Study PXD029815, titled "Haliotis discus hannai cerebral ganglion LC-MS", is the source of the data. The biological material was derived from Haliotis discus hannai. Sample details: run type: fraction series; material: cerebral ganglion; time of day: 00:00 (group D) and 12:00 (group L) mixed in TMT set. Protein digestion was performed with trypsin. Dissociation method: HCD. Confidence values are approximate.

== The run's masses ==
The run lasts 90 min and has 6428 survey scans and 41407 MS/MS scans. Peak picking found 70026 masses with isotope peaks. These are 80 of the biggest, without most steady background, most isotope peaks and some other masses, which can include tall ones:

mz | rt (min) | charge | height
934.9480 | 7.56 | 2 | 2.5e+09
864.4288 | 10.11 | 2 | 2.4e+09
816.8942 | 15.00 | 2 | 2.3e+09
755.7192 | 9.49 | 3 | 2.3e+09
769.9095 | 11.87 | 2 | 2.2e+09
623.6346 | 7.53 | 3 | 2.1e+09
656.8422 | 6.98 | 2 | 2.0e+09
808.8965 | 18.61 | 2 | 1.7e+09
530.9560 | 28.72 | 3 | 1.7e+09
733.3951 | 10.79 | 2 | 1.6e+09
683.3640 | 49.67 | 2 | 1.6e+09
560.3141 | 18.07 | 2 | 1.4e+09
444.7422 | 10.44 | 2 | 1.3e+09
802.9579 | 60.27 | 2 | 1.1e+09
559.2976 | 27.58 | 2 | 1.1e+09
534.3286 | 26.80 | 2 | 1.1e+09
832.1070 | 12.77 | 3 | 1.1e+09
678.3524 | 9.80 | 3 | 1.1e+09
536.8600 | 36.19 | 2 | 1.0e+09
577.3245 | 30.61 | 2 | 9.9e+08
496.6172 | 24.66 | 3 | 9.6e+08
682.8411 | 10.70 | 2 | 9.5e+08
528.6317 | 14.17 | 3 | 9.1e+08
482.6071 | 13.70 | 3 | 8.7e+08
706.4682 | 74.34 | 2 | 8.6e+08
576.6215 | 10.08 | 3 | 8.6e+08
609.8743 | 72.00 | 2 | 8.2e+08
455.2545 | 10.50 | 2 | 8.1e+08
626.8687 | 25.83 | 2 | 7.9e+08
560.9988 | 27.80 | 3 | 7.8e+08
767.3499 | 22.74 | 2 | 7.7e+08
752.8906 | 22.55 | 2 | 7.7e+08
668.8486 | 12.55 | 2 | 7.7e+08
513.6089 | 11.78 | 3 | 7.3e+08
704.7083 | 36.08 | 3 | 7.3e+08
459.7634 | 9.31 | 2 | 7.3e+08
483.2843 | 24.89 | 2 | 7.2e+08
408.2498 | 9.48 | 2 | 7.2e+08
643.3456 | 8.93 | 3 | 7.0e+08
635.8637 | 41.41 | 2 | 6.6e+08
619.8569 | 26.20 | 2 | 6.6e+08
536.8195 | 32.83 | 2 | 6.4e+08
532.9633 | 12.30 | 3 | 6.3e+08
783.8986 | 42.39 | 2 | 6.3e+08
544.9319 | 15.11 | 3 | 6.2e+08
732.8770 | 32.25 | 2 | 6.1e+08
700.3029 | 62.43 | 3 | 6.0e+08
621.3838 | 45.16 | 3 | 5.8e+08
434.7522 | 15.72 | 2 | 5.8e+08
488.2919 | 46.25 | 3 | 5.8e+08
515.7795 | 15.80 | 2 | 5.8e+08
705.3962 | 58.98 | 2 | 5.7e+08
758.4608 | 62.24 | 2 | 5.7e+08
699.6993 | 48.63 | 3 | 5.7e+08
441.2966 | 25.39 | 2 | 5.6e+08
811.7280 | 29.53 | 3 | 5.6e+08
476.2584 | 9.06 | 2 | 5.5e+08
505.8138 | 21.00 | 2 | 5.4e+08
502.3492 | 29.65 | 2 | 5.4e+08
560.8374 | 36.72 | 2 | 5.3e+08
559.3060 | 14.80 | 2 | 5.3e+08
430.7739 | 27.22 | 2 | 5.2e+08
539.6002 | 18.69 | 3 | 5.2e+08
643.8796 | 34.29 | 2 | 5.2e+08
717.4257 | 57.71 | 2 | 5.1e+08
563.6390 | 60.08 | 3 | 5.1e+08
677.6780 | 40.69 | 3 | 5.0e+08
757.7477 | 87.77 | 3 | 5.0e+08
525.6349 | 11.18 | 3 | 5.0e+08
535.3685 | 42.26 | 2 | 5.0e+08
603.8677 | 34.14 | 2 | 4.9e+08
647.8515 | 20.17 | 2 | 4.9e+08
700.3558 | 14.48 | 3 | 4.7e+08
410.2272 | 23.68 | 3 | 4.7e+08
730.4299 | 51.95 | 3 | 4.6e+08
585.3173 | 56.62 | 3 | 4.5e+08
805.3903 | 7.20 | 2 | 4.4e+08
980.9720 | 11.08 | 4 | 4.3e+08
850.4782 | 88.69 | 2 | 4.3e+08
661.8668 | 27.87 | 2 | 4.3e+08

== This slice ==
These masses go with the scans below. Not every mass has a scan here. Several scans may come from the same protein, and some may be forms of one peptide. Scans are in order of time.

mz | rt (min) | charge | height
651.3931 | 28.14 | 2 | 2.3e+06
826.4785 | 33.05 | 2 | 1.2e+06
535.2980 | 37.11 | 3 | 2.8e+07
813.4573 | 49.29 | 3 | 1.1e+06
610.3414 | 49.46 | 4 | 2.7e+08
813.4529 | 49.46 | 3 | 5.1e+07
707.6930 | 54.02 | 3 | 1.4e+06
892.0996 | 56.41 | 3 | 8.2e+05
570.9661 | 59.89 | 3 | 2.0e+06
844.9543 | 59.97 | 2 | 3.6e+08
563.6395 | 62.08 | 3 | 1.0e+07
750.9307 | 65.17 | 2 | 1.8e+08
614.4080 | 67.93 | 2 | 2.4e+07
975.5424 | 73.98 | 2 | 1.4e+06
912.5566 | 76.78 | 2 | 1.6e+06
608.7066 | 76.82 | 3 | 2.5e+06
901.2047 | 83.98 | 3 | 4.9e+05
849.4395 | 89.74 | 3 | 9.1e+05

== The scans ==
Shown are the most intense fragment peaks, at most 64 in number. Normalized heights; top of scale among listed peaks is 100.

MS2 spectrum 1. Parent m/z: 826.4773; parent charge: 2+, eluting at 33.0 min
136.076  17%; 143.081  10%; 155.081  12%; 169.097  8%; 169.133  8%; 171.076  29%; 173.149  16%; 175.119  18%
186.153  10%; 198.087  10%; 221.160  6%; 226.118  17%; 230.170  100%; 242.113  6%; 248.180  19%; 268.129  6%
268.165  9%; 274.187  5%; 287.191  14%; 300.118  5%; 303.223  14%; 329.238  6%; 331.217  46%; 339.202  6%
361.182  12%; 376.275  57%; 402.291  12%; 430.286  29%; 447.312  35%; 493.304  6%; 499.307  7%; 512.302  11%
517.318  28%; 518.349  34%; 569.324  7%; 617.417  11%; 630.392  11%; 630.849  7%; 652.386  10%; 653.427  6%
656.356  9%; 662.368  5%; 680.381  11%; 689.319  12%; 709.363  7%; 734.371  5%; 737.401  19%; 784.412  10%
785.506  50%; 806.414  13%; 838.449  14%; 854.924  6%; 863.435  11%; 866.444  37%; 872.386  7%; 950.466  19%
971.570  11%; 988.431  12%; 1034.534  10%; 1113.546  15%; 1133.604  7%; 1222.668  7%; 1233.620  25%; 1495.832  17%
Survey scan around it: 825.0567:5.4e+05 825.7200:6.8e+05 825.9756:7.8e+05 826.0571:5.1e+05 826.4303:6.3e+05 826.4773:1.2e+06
Matched peaks: 136.076 -> Imm-Y | 143.081 -> internal-AA | 169.097 -> internal-PA | 230.170 -> cleaved tag | 268.165 -> internal-PAV | 303.223 -> a1 | 331.217 -> b1 | 339.202 -> internal-PAVA | 376.275 -> y1 | 402.291 -> a2 | 430.286 -> b2 | 447.312 -> y2 | 499.307 -> b3-H2O | 517.318 -> b3 | 518.349 -> y3 | 617.417 -> y4 | 652.386 -> a4 | 662.368 -> b4-H2O | 680.381 -> b4 | 737.401 -> b5 | 785.506 -> y6 | 838.449 -> a6 | 866.444 -> b6 | 971.570 -> y8 | 1034.534 -> b8 | 1133.604 -> b9
Match: [TMT6plex]-TVSYGEPAVAAK[TMT6plex] isolated at M+1, probability 0.99
Source protein: Vitellogenin (Vg, A9ZQ48, Haliotis discus)

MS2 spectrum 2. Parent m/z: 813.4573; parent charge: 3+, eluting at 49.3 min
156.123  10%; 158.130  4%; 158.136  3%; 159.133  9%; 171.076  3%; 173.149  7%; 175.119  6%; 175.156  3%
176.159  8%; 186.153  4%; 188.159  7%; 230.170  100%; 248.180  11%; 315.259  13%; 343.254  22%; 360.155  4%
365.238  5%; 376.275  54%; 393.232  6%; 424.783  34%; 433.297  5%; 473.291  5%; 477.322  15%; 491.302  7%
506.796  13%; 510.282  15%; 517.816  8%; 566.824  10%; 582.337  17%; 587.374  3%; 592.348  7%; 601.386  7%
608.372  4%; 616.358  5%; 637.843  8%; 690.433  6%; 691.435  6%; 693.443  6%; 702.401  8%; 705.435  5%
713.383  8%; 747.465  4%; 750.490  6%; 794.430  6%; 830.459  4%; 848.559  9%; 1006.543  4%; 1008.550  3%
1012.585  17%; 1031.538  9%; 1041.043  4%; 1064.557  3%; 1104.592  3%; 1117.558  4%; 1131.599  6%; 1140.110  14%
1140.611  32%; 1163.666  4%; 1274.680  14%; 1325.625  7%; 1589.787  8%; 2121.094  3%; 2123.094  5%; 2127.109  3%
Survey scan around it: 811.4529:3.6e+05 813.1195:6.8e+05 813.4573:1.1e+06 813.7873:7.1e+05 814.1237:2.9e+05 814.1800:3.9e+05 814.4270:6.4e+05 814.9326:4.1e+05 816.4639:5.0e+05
Matched peaks: 230.170 -> cleaved tag | 365.238 -> a1 | 376.275 -> y1 | 393.232 -> b1 | 424.783 -> y3^2+ | 473.291 -> y2-H2O | 491.302 -> y2 | 506.796 -> b4^2+ | 517.816 -> y5^2+ | 582.337 -> y6^2+ | 637.843 -> b6^2+ | 713.383 -> y8^2+ | 750.490 -> b2 | 848.559 -> y3 | 1012.585 -> b4 | 1031.538 -> b11^2+ | 1163.666 -> y6 | 1274.680 -> b6 | 1589.787 -> b9
Match: [TMT6plex]-YK[TMT6plex]FDFDEADK[TMT6plex]DK[TMT6plex] isolated at M+1, probability 0.90
Source protein: Calmodulin-like protein 3 (A0A565DC68, Haliotis discus)

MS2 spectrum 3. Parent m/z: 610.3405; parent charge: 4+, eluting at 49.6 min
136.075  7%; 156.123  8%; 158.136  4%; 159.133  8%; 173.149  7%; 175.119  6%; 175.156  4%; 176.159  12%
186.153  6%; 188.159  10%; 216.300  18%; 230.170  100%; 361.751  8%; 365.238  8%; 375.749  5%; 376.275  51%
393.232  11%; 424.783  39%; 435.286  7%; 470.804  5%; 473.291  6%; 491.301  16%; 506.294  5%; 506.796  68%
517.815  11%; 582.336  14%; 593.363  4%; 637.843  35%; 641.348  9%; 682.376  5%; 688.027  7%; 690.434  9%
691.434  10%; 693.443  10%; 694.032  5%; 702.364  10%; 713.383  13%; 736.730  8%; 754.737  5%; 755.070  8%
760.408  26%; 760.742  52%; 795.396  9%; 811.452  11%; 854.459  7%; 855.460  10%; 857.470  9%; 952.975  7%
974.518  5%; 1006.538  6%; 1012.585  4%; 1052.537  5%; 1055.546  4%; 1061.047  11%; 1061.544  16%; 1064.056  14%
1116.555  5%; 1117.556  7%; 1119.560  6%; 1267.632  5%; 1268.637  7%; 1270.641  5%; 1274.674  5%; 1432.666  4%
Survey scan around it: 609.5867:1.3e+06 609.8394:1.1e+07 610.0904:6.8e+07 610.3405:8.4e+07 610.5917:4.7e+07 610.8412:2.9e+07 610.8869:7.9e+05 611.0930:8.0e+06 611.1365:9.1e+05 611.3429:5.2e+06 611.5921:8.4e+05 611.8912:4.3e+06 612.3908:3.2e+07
Matched peaks: 136.075 -> Imm-Y | 230.170 -> cleaved tag | 365.238 -> a1 | 375.749 -> b2^2+ | 376.275 -> y1 | 393.232 -> b1 | 424.783 -> y3^2+ | 473.291 -> y2-H2O | 491.301 -> y2 | 506.796 -> b4^2+ | 517.815 -> y5^2+ | 582.336 -> y6^2+ | 637.843 -> b6^2+ | 682.376 -> y11^3+ | 688.027 -> b11^3+ | 702.364 -> b7^2+ | 713.383 -> y8^2+ | 795.396 -> b9^2+ | 1012.585 -> b4 | 1274.674 -> b6
Match: [TMT6plex]-YK[TMT6plex]FDFDEADK[TMT6plex]DK[TMT6plex] isolated at M+1, probability 0.99
Source protein: Calmodulin-like protein 3 (A0A565DC68, Haliotis discus)

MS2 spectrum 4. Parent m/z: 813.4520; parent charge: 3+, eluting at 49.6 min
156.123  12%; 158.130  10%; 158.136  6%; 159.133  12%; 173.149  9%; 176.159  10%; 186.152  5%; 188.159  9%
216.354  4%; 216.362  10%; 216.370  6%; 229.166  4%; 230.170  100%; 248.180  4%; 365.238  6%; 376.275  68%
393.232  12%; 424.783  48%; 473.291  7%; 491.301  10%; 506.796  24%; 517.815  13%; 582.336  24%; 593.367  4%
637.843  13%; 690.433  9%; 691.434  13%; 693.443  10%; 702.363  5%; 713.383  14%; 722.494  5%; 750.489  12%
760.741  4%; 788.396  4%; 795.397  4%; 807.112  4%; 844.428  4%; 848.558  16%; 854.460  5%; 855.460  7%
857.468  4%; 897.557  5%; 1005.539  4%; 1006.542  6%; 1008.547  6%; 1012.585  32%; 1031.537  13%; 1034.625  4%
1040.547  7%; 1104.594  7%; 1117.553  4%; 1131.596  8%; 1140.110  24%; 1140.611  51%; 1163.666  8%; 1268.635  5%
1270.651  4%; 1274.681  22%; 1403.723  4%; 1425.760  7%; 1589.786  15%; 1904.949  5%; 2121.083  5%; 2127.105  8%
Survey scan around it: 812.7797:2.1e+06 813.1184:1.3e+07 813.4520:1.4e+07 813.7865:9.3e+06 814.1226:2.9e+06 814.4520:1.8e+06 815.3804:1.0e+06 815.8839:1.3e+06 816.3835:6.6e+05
Matched peaks: 230.170 -> cleaved tag | 365.238 -> a1 | 376.275 -> y1 | 393.232 -> b1 | 424.783 -> y3^2+ | 473.291 -> y2-H2O | 491.301 -> y2 | 506.796 -> b4^2+ | 517.815 -> y5^2+ | 582.336 -> y6^2+ | 637.843 -> b6^2+ | 702.363 -> b7^2+ | 713.383 -> y8^2+ | 722.494 -> a2 | 750.489 -> b2 | 795.397 -> b9^2+ | 807.112 -> prec-H2O^3+ | 844.428 -> y10^2+ | 848.558 -> y3 | 897.557 -> b3 | 1012.585 -> b4 | 1031.537 -> b11^2+ | 1034.625 -> y5 | 1163.666 -> y6 | 1274.681 -> b6 | 1403.723 -> b7 | 1425.760 -> y8 | 1589.786 -> b9
Match: [TMT6plex]-YK[TMT6plex]FDFDEADK[TMT6plex]DK[TMT6plex] isolated at M+1, probability 0.99
Source protein: Calmodulin-like protein 3 (A0A565DC68, Haliotis discus)

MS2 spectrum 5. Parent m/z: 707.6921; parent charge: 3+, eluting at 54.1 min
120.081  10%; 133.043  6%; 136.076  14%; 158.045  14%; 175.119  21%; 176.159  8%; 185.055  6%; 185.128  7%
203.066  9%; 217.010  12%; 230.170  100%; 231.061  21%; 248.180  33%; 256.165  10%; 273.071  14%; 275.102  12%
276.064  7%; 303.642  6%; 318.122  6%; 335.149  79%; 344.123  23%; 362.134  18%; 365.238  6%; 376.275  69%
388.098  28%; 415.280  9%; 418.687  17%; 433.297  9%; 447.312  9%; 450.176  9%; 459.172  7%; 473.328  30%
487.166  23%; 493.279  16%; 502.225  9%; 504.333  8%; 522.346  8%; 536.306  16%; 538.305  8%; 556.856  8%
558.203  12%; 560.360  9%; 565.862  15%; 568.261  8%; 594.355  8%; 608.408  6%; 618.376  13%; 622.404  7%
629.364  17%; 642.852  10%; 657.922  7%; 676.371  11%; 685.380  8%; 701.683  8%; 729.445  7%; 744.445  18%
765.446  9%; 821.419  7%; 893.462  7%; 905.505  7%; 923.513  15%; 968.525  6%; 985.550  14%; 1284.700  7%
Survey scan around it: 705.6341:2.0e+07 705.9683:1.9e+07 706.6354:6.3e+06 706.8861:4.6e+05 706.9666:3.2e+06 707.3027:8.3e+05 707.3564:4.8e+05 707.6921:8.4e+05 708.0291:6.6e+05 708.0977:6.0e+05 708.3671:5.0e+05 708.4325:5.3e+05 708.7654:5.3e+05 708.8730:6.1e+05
Matched peaks: 133.043 -> Imm-C(cam) | 175.119 -> y1 | 230.170 -> cleaved tag | 303.642 -> y4^2+ | 318.122 -> y2-NH3 | 335.149 -> y2 | 418.687 -> y6^2+ | 450.176 -> y3 | 493.279 -> b6^2+ | 502.225 -> internal-DTER | 568.261 -> y9^2+ | 642.852 -> b9^2+ | 701.683 -> prec-NH3^3+ | 893.462 -> b13^2+ | 968.525 -> b6-NH3 | 985.550 -> b6 | 1284.700 -> b9
Match: [TMT6plex]-IRELEDALDTERDC[Carbamidomethyl]R isolated at M+1, probability 0.90
Source protein: Paramyosin (A0A286QYA2, Haliotis discus)

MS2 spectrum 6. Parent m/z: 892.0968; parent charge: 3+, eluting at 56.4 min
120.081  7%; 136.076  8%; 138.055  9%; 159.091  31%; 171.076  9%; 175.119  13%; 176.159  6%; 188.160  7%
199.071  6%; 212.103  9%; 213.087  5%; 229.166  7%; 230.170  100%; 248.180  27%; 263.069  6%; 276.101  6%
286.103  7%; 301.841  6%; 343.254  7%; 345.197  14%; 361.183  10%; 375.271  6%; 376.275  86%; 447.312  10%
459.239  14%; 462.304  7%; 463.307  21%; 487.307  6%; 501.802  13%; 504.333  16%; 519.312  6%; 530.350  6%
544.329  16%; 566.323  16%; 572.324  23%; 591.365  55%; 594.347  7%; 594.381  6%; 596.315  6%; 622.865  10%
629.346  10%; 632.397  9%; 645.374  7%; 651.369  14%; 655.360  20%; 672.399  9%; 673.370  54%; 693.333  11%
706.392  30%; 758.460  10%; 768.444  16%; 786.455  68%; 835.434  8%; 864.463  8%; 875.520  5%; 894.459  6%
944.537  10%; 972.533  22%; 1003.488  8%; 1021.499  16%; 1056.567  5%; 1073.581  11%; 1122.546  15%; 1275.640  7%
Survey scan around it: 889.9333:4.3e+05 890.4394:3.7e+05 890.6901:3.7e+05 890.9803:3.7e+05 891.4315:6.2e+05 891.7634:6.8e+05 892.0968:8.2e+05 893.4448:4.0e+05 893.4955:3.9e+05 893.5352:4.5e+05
Matched peaks: 159.091 -> Imm-W | 230.170 -> cleaved tag | 263.069 -> internal-DM[Oxidation] | 276.101 -> internal-M[Oxidation]Q | 345.197 -> b1 | 376.275 -> y1 | 459.239 -> b2 | 487.307 -> y2-NH3 | 504.333 -> y2 | 544.329 -> a3 | 572.324 -> b3 | 591.365 -> y3 | 645.374 -> a4 | 655.360 -> b4-H2O | 673.370 -> b4 | 706.392 -> y4 | 758.460 -> a5 | 768.444 -> b5-H2O | 786.455 -> b5 | 835.434 -> y5 | 944.537 -> a6 | 972.533 -> b6 | 1003.488 -> y7-H2O | 1021.499 -> y7 | 1073.581 -> b7 | 1122.546 -> y8 | 1275.640 -> b9
Match: [TMT6plex]-DNLTLWTSDM[Oxidation]QTEGEDSQK[TMT6plex] isolated at M+2, probability 0.98
Source protein: 14-3-3 protein epsilon (A0A977THL8, Haliotis discus)

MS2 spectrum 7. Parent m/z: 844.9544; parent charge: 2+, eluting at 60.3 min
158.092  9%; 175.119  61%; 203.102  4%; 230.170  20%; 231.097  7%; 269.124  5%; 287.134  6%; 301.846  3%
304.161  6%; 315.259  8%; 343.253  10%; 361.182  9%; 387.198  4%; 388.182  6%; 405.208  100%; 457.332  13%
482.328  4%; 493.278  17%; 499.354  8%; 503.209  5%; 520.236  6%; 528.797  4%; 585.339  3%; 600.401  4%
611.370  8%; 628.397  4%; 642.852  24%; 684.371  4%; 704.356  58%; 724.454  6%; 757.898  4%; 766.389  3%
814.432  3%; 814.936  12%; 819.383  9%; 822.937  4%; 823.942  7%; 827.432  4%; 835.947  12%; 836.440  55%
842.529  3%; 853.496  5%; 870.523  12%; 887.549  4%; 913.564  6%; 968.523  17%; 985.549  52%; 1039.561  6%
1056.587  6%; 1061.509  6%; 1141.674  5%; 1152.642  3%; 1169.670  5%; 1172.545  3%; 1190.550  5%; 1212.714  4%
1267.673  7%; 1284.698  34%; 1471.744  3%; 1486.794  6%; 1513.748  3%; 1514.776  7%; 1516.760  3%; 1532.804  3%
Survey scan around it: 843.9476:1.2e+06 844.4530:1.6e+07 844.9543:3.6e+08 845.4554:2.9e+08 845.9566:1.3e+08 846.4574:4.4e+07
Matched peaks: 158.092 -> y1-NH3 | 175.119 -> y1 | 203.102 -> internal-TE-CO | 230.170 -> cleaved tag | 231.097 -> internal-TE | 287.134 -> y2-NH3 | 304.161 -> y2 | 315.259 -> a1 | 343.253 -> b1 | 387.198 -> y3-H2O | 388.182 -> y3-NH3 | 405.208 -> y3 | 482.328 -> b2-NH3 | 493.278 -> b6^2+ | 499.354 -> b2 | 503.209 -> y4-NH3 | 520.236 -> y4 | 528.797 -> b7^2+ | 585.339 -> b8^2+ | 600.401 -> a3 | 611.370 -> b3-NH3 | 628.397 -> b3 | 642.852 -> b9^2+ | 684.371 -> b10-H2O^2+ | 704.356 -> y6 | 724.454 -> b4-NH3 | 757.898 -> b11^2+ | 819.383 -> y7 | 835.947 -> prec-H2O^2+ | 836.440 -> prec-NH3^2+ | 842.529 -> a5 | 853.496 -> b5-NH3 | 870.523 -> b5 | 968.523 -> b6-NH3 | 985.549 -> b6 | 1039.561 -> b7-NH3 | 1056.587 -> b7 | 1061.509 -> y9 | 1141.674 -> a8 | 1152.642 -> b8-NH3 | 1169.670 -> b8 | 1172.545 -> y10-H2O | 1190.550 -> y10 | 1267.673 -> b9-NH3 | 1284.698 -> b9 | 1486.794 -> a11 | 1514.776 -> b11
Match: [TMT6plex]-IRELEDALDTER, probability 0.99
Source protein: Paramyosin (A0A286QYA2, Haliotis discus)

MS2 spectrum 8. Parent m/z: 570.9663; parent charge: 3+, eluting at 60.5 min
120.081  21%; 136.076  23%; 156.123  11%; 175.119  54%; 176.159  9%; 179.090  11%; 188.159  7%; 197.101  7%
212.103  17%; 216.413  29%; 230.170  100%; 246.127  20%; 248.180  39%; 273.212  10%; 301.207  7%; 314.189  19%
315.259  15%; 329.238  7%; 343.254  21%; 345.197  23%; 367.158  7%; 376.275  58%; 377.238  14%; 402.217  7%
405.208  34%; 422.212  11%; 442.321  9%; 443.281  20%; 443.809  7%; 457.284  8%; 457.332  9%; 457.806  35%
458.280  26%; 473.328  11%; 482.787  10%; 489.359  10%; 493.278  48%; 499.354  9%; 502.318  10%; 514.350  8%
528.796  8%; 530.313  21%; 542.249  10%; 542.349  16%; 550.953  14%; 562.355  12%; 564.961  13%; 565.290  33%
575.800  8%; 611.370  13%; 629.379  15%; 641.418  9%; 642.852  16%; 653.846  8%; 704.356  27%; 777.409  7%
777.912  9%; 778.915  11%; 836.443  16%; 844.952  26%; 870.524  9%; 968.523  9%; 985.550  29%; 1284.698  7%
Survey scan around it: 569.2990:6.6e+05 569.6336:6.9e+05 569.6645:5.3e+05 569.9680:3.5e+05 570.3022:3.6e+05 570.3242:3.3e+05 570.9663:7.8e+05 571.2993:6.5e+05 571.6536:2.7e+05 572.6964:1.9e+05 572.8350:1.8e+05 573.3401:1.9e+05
Relative to scan 7, this peptide measures about 21.98 Da heavier. The peaks in common include scan 7's b1, b2, b5, b6, b6^2+, b7^2+, y1 and y3. Shifted by that mass, divided by the ion's charge: that scan's b9^2+ to 653.846.
Matched peaks: 175.119 -> y1 | 230.170 -> cleaved tag | 315.259 -> a1 | 343.254 -> b1 | 405.208 -> y3 | 493.278 -> b6^2+ | 499.354 -> b2 | 528.796 -> b7^2+ | 542.249 -> y9^2+ | 564.961 -> prec-H2O^3+ | 565.290 -> prec-NH3^3+ | 611.370 -> b3-NH3 | 653.846 -> b9^2+ | 870.524 -> b5 | 968.523 -> b6-NH3 | 985.550 -> b6
Match: [TMT6plex]-IRELEDALDTER plus a sodium ion in place of a proton (+21.982 Da), site not determined, probability 0.90
Source protein: Paramyosin (A0A286QYA2, Haliotis discus)

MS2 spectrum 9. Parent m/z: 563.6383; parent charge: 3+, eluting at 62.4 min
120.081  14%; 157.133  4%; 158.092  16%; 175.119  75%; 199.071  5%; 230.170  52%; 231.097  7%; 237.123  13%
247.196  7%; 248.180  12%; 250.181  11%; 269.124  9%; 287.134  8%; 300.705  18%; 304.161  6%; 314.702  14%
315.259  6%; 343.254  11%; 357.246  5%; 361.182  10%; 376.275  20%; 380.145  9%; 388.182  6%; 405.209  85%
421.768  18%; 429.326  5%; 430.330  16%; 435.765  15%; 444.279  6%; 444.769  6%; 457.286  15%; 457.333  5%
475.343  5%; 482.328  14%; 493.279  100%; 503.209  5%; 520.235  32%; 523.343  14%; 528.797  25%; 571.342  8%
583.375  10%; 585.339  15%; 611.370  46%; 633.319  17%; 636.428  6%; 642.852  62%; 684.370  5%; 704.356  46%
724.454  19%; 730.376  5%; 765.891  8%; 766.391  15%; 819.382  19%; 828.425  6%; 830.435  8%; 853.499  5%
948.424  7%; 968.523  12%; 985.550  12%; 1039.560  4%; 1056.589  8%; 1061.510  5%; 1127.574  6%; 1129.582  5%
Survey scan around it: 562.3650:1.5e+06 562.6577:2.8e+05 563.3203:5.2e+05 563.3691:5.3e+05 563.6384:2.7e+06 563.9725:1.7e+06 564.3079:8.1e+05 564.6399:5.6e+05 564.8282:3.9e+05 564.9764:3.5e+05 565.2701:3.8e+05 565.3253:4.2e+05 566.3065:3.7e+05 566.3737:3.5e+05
The same neutral mass as scan 7, at another charge, but 2 min later. The peaks in common include scan 7's b9^2+, y1, y2, y3, y4, y6, y7 and y9.
Matched peaks: 158.092 -> y1-NH3 | 175.119 -> y1 | 230.170 -> cleaved tag | 231.097 -> internal-TE | 250.181 -> b2^2+ | 287.134 -> y2-NH3 | 304.161 -> y2 | 314.702 -> b3^2+ | 315.259 -> a1 | 343.254 -> b1 | 388.182 -> y3-NH3 | 405.209 -> y3 | 435.765 -> b5^2+ | 482.328 -> b2-NH3 | 493.279 -> b6^2+ | 503.209 -> y4-NH3 | 520.235 -> y4 | 528.797 -> b7^2+ | 585.339 -> b8^2+ | 611.370 -> b3-NH3 | 633.319 -> y5 | 642.852 -> b9^2+ | 684.370 -> b10-H2O^2+ | 704.356 -> y6 | 724.454 -> b4-NH3 | 819.382 -> y7 | 853.499 -> b5-NH3 | 948.424 -> y8 | 968.523 -> b6-NH3 | 985.550 -> b6 | 1039.560 -> b7-NH3 | 1056.589 -> b7 | 1061.510 -> y9
Match: [TMT6plex]-IRELEDALDTER, probability 0.99
Source protein: Paramyosin (A0A286QYA2, Haliotis discus)

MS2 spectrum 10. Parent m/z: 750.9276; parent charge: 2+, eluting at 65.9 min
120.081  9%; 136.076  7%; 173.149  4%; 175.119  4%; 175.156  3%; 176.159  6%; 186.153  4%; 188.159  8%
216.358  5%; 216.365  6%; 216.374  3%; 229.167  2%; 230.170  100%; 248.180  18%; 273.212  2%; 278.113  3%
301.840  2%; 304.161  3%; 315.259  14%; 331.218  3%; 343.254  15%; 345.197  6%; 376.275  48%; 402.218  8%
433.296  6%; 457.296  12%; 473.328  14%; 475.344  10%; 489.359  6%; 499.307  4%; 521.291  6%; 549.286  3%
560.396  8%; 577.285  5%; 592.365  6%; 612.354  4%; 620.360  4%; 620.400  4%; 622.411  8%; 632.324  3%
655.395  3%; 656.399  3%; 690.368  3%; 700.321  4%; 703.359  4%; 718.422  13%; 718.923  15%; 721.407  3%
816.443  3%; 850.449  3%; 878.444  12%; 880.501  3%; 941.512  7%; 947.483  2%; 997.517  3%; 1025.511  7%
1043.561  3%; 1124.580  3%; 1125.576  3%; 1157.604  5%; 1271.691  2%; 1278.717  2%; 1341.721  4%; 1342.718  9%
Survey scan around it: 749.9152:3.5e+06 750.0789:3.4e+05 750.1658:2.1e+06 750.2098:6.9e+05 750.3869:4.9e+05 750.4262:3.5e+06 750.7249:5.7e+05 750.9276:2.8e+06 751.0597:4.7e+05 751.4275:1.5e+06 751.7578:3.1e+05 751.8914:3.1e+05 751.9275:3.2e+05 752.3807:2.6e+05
Matched peaks: 120.081 -> Imm-F | 136.076 -> Imm-Y | 230.170 -> cleaved tag | 315.259 -> a1 | 343.254 -> b1 | 376.275 -> y1 | 457.296 -> b2 | 475.344 -> y2 | 592.365 -> a3 | 620.360 -> b3 | 622.411 -> y3 | 850.449 -> a5 | 878.444 -> b5 | 880.501 -> y5 | 997.517 -> a6 | 1025.511 -> b6 | 1043.561 -> y6 | 1124.580 -> b7 | 1125.576 -> b7 iso1 | 1157.604 -> y7
Match: [TMT6plex]-INYEEFVK[TMT6plex] isolated at M+1, probability 0.99
Source protein: Calmodulin-like protein 3 (A0A565DC68, Haliotis discus)

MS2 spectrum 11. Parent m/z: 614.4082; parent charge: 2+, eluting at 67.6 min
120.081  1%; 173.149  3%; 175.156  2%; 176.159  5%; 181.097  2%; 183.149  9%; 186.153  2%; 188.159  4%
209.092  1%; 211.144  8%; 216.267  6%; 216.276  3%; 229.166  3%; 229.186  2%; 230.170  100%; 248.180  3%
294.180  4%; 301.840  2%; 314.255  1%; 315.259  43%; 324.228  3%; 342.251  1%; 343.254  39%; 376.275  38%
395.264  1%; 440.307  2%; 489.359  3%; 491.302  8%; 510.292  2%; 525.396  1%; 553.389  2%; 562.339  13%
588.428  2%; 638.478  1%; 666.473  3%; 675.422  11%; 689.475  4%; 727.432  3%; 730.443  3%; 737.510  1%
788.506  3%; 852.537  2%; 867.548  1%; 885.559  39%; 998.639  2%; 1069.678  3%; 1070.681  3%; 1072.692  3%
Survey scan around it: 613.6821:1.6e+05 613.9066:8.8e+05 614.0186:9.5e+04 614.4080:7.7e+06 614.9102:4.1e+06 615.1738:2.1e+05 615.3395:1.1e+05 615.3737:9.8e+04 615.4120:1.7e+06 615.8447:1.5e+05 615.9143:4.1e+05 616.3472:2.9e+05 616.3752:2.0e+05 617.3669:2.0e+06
Matched peaks: 183.149 -> internal-PL-CO | 211.144 -> internal-PL | 230.170 -> cleaved tag | 315.259 -> a1 | 324.228 -> internal-PLL | 343.254 -> b1 | 376.275 -> y1 | 395.264 -> internal-PLLA | 440.307 -> b2 | 491.302 -> y2 | 510.292 -> internal-PLLAD | 525.396 -> a3 | 553.389 -> b3 | 562.339 -> y3 | 638.478 -> a4 | 666.473 -> b4 | 675.422 -> y4 | 737.510 -> b5 | 788.506 -> y5 | 852.537 -> b6 | 867.548 -> y6-H2O | 885.559 -> y6
Match: [TMT6plex]-IPLLADK[TMT6plex], probability 0.99
Source protein: Thioredoxin peroxidase (TPX2, A0A4Y5UXY5, Haliotis discus)

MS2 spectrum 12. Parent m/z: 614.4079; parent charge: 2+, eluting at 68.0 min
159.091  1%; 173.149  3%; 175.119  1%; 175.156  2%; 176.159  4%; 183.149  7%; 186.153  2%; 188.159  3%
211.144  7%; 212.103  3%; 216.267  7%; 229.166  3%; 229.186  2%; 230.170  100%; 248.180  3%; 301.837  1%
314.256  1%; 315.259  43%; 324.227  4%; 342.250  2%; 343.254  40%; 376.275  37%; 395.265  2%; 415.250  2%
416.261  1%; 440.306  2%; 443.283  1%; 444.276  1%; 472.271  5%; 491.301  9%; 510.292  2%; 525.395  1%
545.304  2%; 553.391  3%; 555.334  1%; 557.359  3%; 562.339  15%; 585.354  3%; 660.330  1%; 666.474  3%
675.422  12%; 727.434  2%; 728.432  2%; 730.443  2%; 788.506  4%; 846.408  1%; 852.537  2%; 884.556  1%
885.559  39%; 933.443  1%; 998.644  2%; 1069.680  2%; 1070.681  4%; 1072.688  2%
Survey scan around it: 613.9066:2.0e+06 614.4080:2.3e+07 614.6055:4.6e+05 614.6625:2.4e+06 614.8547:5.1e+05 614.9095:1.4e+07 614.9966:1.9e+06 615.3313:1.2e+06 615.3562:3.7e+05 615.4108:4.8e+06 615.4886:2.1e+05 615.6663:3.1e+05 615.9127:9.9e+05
Same precursor as scan 11 and at about the same time. Shared peaks include that scan's b4, b6, y1, y2, y3, y4, y5 and y6.
Matched peaks: 183.149 -> internal-PL-CO | 211.144 -> internal-PL | 230.170 -> cleaved tag | 315.259 -> a1 | 324.227 -> internal-PLL | 343.254 -> b1 | 376.275 -> y1 | 395.265 -> internal-PLLA | 440.306 -> b2 | 443.283 -> y6^2+ | 491.301 -> y2 | 510.292 -> internal-PLLAD | 525.395 -> a3 | 553.391 -> b3 | 562.339 -> y3 | 666.474 -> b4 | 675.422 -> y4 | 788.506 -> y5 | 852.537 -> b6 | 885.559 -> y6
Match: [TMT6plex]-IPLLADK[TMT6plex], probability 0.99
Source protein: Thioredoxin peroxidase (TPX2, A0A4Y5UXY5, Haliotis discus)

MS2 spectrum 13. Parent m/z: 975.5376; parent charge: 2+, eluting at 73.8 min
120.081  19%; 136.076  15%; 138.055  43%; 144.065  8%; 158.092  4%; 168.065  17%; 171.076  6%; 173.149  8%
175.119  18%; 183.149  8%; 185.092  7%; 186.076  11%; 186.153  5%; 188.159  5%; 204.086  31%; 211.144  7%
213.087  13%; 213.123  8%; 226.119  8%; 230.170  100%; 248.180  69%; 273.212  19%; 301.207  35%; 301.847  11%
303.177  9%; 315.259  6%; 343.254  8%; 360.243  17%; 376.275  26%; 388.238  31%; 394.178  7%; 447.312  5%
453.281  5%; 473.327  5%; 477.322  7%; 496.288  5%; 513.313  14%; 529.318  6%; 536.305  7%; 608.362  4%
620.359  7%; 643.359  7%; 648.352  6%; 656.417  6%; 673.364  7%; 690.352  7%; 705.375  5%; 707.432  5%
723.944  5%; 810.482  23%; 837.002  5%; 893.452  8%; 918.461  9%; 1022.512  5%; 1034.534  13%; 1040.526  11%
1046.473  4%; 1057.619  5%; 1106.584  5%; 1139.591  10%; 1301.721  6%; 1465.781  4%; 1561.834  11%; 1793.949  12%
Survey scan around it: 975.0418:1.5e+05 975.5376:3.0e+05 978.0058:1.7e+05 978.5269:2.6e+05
Matched peaks: 120.081 -> Imm-F | 136.076 -> Imm-Y | 158.092 -> y1-NH3 | 175.119 -> y1 | 230.170 -> cleaved tag | 273.212 -> a1 | 301.207 -> b1 | 303.177 -> y3 | 360.243 -> a2 | 388.238 -> b2 | 496.288 -> y5-NH3 | 513.313 -> y5 | 620.359 -> a4 | 648.352 -> b4 | 705.375 -> b5 | 810.482 -> y8 | 893.452 -> b7 | 1022.512 -> b8-H2O | 1040.526 -> b8 | 1139.591 -> b9 | 1301.721 -> y13 | 1561.834 -> y15
Match: [TMT6plex]-ASPYGSTFVPSLPLAGR isolated at M+1, probability 0.99
Source protein: Vitellogenin (Vg, A9ZQ48, Haliotis discus)

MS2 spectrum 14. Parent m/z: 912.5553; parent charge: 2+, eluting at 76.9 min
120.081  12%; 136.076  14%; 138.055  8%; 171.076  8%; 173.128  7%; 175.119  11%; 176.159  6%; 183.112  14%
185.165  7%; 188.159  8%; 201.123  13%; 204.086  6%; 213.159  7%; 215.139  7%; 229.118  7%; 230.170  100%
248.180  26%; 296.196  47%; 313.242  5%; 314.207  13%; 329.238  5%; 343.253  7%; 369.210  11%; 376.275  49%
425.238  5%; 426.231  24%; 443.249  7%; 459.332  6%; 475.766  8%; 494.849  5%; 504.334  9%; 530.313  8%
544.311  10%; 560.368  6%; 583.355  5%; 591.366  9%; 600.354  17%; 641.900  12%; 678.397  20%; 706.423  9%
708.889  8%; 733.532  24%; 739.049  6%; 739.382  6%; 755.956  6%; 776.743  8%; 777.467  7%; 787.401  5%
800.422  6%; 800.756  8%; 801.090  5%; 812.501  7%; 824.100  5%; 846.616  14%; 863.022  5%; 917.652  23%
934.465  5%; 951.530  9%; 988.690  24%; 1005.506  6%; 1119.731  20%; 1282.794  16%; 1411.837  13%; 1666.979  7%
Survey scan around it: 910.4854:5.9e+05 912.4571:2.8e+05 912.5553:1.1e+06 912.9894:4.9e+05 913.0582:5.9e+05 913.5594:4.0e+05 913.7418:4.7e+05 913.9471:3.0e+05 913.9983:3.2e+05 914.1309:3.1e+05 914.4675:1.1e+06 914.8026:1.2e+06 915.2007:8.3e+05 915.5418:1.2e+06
Matched peaks: 136.076 -> Imm-Y | 173.128 -> a2 | 183.112 -> b2-H2O | 185.165 -> internal-LV-CO | 201.123 -> b2 | 213.159 -> internal-LV | 215.139 -> internal-TL | 229.118 -> internal-VE | 230.170 -> cleaved tag | 296.196 -> b3-H2O | 314.207 -> b3 | 376.275 -> y1 | 443.249 -> internal-TLVE | 560.368 -> y6^2+ | 641.900 -> y7^2+ | 706.423 -> y8^2+ | 733.532 -> y2 | 755.956 -> y9^2+ | 812.501 -> y10^2+ | 846.616 -> y3 | 863.022 -> y11^2+ | 917.652 -> y4 | 988.690 -> y5 | 1119.731 -> y6 | 1282.794 -> y7 | 1411.837 -> y8
Match: VTLVEYMAAIK[TMT6plex]K[TMT6plex], probability 0.99
Source protein: Calmodulin-like protein 3 (A0A565DC68, Haliotis discus)

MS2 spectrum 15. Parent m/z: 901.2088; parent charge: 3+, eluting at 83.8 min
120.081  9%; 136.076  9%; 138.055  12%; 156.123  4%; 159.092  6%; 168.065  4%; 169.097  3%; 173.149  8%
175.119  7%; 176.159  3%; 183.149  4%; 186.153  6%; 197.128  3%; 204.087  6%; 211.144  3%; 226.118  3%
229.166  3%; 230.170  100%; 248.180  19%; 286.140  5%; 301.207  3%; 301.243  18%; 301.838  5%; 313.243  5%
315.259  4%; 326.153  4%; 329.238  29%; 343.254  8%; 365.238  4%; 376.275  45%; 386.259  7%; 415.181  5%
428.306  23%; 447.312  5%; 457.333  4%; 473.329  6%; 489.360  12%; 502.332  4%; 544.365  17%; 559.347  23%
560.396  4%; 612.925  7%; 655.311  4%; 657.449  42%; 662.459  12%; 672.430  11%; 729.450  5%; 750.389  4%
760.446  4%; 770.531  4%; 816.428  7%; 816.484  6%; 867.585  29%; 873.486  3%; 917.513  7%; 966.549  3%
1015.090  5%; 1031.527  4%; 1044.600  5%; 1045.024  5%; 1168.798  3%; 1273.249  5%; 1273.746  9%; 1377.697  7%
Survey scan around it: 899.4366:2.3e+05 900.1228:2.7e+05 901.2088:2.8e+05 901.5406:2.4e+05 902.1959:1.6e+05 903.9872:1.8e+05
Matched peaks: 169.097 -> internal-PA | 183.149 -> internal-PL-CO | 211.144 -> internal-PL | 230.170 -> cleaved tag | 301.243 -> a1 | 329.238 -> b1 | 376.275 -> y1 | 428.306 -> b2 | 457.333 -> internal-VK[TMT6plex] | 489.360 -> y2 | 559.347 -> b3 | 560.396 -> y3 | 612.925 -> y7^2+ | 657.449 -> y4 | 662.459 -> y8^2+ | 672.430 -> b4 | 729.450 -> b5 | 770.531 -> y5 | 816.484 -> b6 | 867.585 -> y6 | 917.513 -> b13^2+ | 1015.090 -> y15^2+ | 1044.600 -> b8 | 1377.697 -> b11
Match: [TMT6plex]-VVMIGSVEMSDVK[TMT6plex]PLPALK[TMT6plex] isolated at M+1, probability 0.99
Source protein: Vitellogenin (Vg, A9ZQ48, Haliotis discus)

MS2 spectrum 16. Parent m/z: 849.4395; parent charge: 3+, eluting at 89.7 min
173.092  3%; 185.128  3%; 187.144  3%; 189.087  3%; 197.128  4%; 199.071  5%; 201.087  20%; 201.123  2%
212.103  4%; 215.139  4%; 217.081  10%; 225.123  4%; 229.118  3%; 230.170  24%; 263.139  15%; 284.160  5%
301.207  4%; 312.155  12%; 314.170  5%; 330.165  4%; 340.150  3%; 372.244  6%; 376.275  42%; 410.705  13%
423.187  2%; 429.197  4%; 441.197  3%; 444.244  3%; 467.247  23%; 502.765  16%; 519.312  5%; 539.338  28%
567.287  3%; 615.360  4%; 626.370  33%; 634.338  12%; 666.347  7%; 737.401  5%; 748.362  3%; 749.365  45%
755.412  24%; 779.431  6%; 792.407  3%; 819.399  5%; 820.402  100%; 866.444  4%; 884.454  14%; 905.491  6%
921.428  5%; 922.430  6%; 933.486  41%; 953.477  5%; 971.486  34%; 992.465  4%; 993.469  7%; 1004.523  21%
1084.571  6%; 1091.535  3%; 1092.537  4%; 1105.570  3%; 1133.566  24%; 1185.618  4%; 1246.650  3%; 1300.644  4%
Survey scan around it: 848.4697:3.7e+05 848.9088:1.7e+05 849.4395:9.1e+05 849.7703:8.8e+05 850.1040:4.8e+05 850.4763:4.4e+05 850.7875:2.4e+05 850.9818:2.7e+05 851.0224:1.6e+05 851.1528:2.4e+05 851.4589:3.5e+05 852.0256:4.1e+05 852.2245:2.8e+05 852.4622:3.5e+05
Matched peaks: 173.092 -> internal-AE-CO | 185.128 -> internal-AI | 187.144 -> internal-TL-CO | 189.087 -> internal-DT-CO | 197.128 -> internal-TL-H2O | 199.071 -> internal-DT-H2O | 201.087 -> internal-AE | 201.123 -> internal-LS | 215.139 -> internal-TL | 217.081 -> internal-DT | 229.118 -> internal-LD | 230.170 -> cleaved tag | 301.207 -> b1 | 312.155 -> internal-LDT-H2O | 314.170 -> internal-IAE | 330.165 -> internal-LDT | 372.244 -> b2 | 376.275 -> y1 | 429.197 -> internal-AELD | 519.312 -> b3 | 539.338 -> y2 | 626.370 -> y3 | 634.338 -> b4 | 737.401 -> y4-H2O | 749.365 -> b5 | 755.412 -> y4 | 792.407 -> a6 | 820.402 -> b6 | 866.444 -> y5-H2O | 884.454 -> y5 | 905.491 -> a7 | 933.486 -> b7 | 953.477 -> y6-H2O | 971.486 -> y6 | 1004.523 -> b8 | 1084.571 -> y7 | 1105.570 -> a9 | 1133.566 -> b9 | 1185.618 -> y8 | 1246.650 -> b10 | 1300.644 -> y9
Match: [TMT6plex]-AAFDDAIAELDTLSEESYK[TMT6plex], probability 0.99
Source protein: 14-3-3 protein epsilon (A0A977THL8, Haliotis discus)

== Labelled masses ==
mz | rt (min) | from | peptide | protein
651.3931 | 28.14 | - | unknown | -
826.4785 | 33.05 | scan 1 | [TMT6plex]-TVSYGEPAVAAK[TMT6plex] isolated at M+1 | Vitellogenin (A9ZQ48)
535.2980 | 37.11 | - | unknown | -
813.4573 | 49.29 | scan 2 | [TMT6plex]-YK[TMT6plex]FDFDEADK[TMT6plex]DK[TMT6plex] isolated at M+1 | Calmodulin-like protein 3 (A0A565DC68)
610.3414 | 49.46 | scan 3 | [TMT6plex]-YK[TMT6plex]FDFDEADK[TMT6plex]DK[TMT6plex] isolated at M+1 | Calmodulin-like protein 3 (A0A565DC68)
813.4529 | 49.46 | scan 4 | [TMT6plex]-YK[TMT6plex]FDFDEADK[TMT6plex]DK[TMT6plex] isolated at M+1 | Calmodulin-like protein 3 (A0A565DC68)
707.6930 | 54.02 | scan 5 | [TMT6plex]-IRELEDALDTERDC[Carbamidomethyl]R isolated at M+1 | Paramyosin (A0A286QYA2)
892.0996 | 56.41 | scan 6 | [TMT6plex]-DNLTLWTSDM[Oxidation]QTEGEDSQK[TMT6plex] isolated at M+2 | 14-3-3 protein epsilon (A0A977THL8)
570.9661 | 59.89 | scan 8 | [TMT6plex]-IRELEDALDTER, carrying a sodium ion in place of a proton (+21.982 Da) at an undetermined site | Paramyosin (A0A286QYA2)
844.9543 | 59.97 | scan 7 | [TMT6plex]-IRELEDALDTER | Paramyosin (A0A286QYA2)
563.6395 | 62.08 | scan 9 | [TMT6plex]-IRELEDALDTER | Paramyosin (A0A286QYA2)
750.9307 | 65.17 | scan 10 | [TMT6plex]-INYEEFVK[TMT6plex] isolated at M+1 | Calmodulin-like protein 3 (A0A565DC68)
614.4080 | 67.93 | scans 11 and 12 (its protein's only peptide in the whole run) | [TMT6plex]-IPLLADK[TMT6plex] | TPX2 (rests on one peptide)
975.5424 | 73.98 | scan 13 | [TMT6plex]-ASPYGSTFVPSLPLAGR isolated at M+1 | Vitellogenin (A9ZQ48)
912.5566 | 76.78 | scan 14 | VTLVEYMAAIK[TMT6plex]K[TMT6plex] | Calmodulin-like protein 3 (A0A565DC68)
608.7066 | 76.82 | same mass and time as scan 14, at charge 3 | VTLVEYMAAIK[TMT6plex]K[TMT6plex] | Calmodulin-like protein 3 (A0A565DC68)
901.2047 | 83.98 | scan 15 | [TMT6plex]-VVMIGSVEMSDVK[TMT6plex]PLPALK[TMT6plex] isolated at M+1 | Vitellogenin (A9ZQ48)
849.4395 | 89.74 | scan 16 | [TMT6plex]-AAFDDAIAELDTLSEESYK[TMT6plex] | 14-3-3 protein epsilon (A0A977THL8)

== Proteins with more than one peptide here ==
- Scans 1, 13 and 15: 3 peptides of Vitellogenin (Vg, A9ZQ48, Haliotis discus). These scans cover residues 1052-1068, 1872-1890 and 2198-2209 of its 2391 residues.
- Scans 2, 3, 4, 10 and 14: 3 peptides of Calmodulin-like protein 3 (A0A565DC68, Haliotis discus). These scans cover residues 83-94, 134-145 and 278-285 of its 295 residues.
- Scans 5, 7, 8 and 9: 2 peptides of Paramyosin (A0A286QYA2, Haliotis discus). These scans cover residues 37-51 of its 860 residues.
- Scans 6 and 16: 2 peptides of 14-3-3 protein epsilon (A0A977THL8, Haliotis discus). These scans cover residues 207-225 and 236-254 of its 266 residues.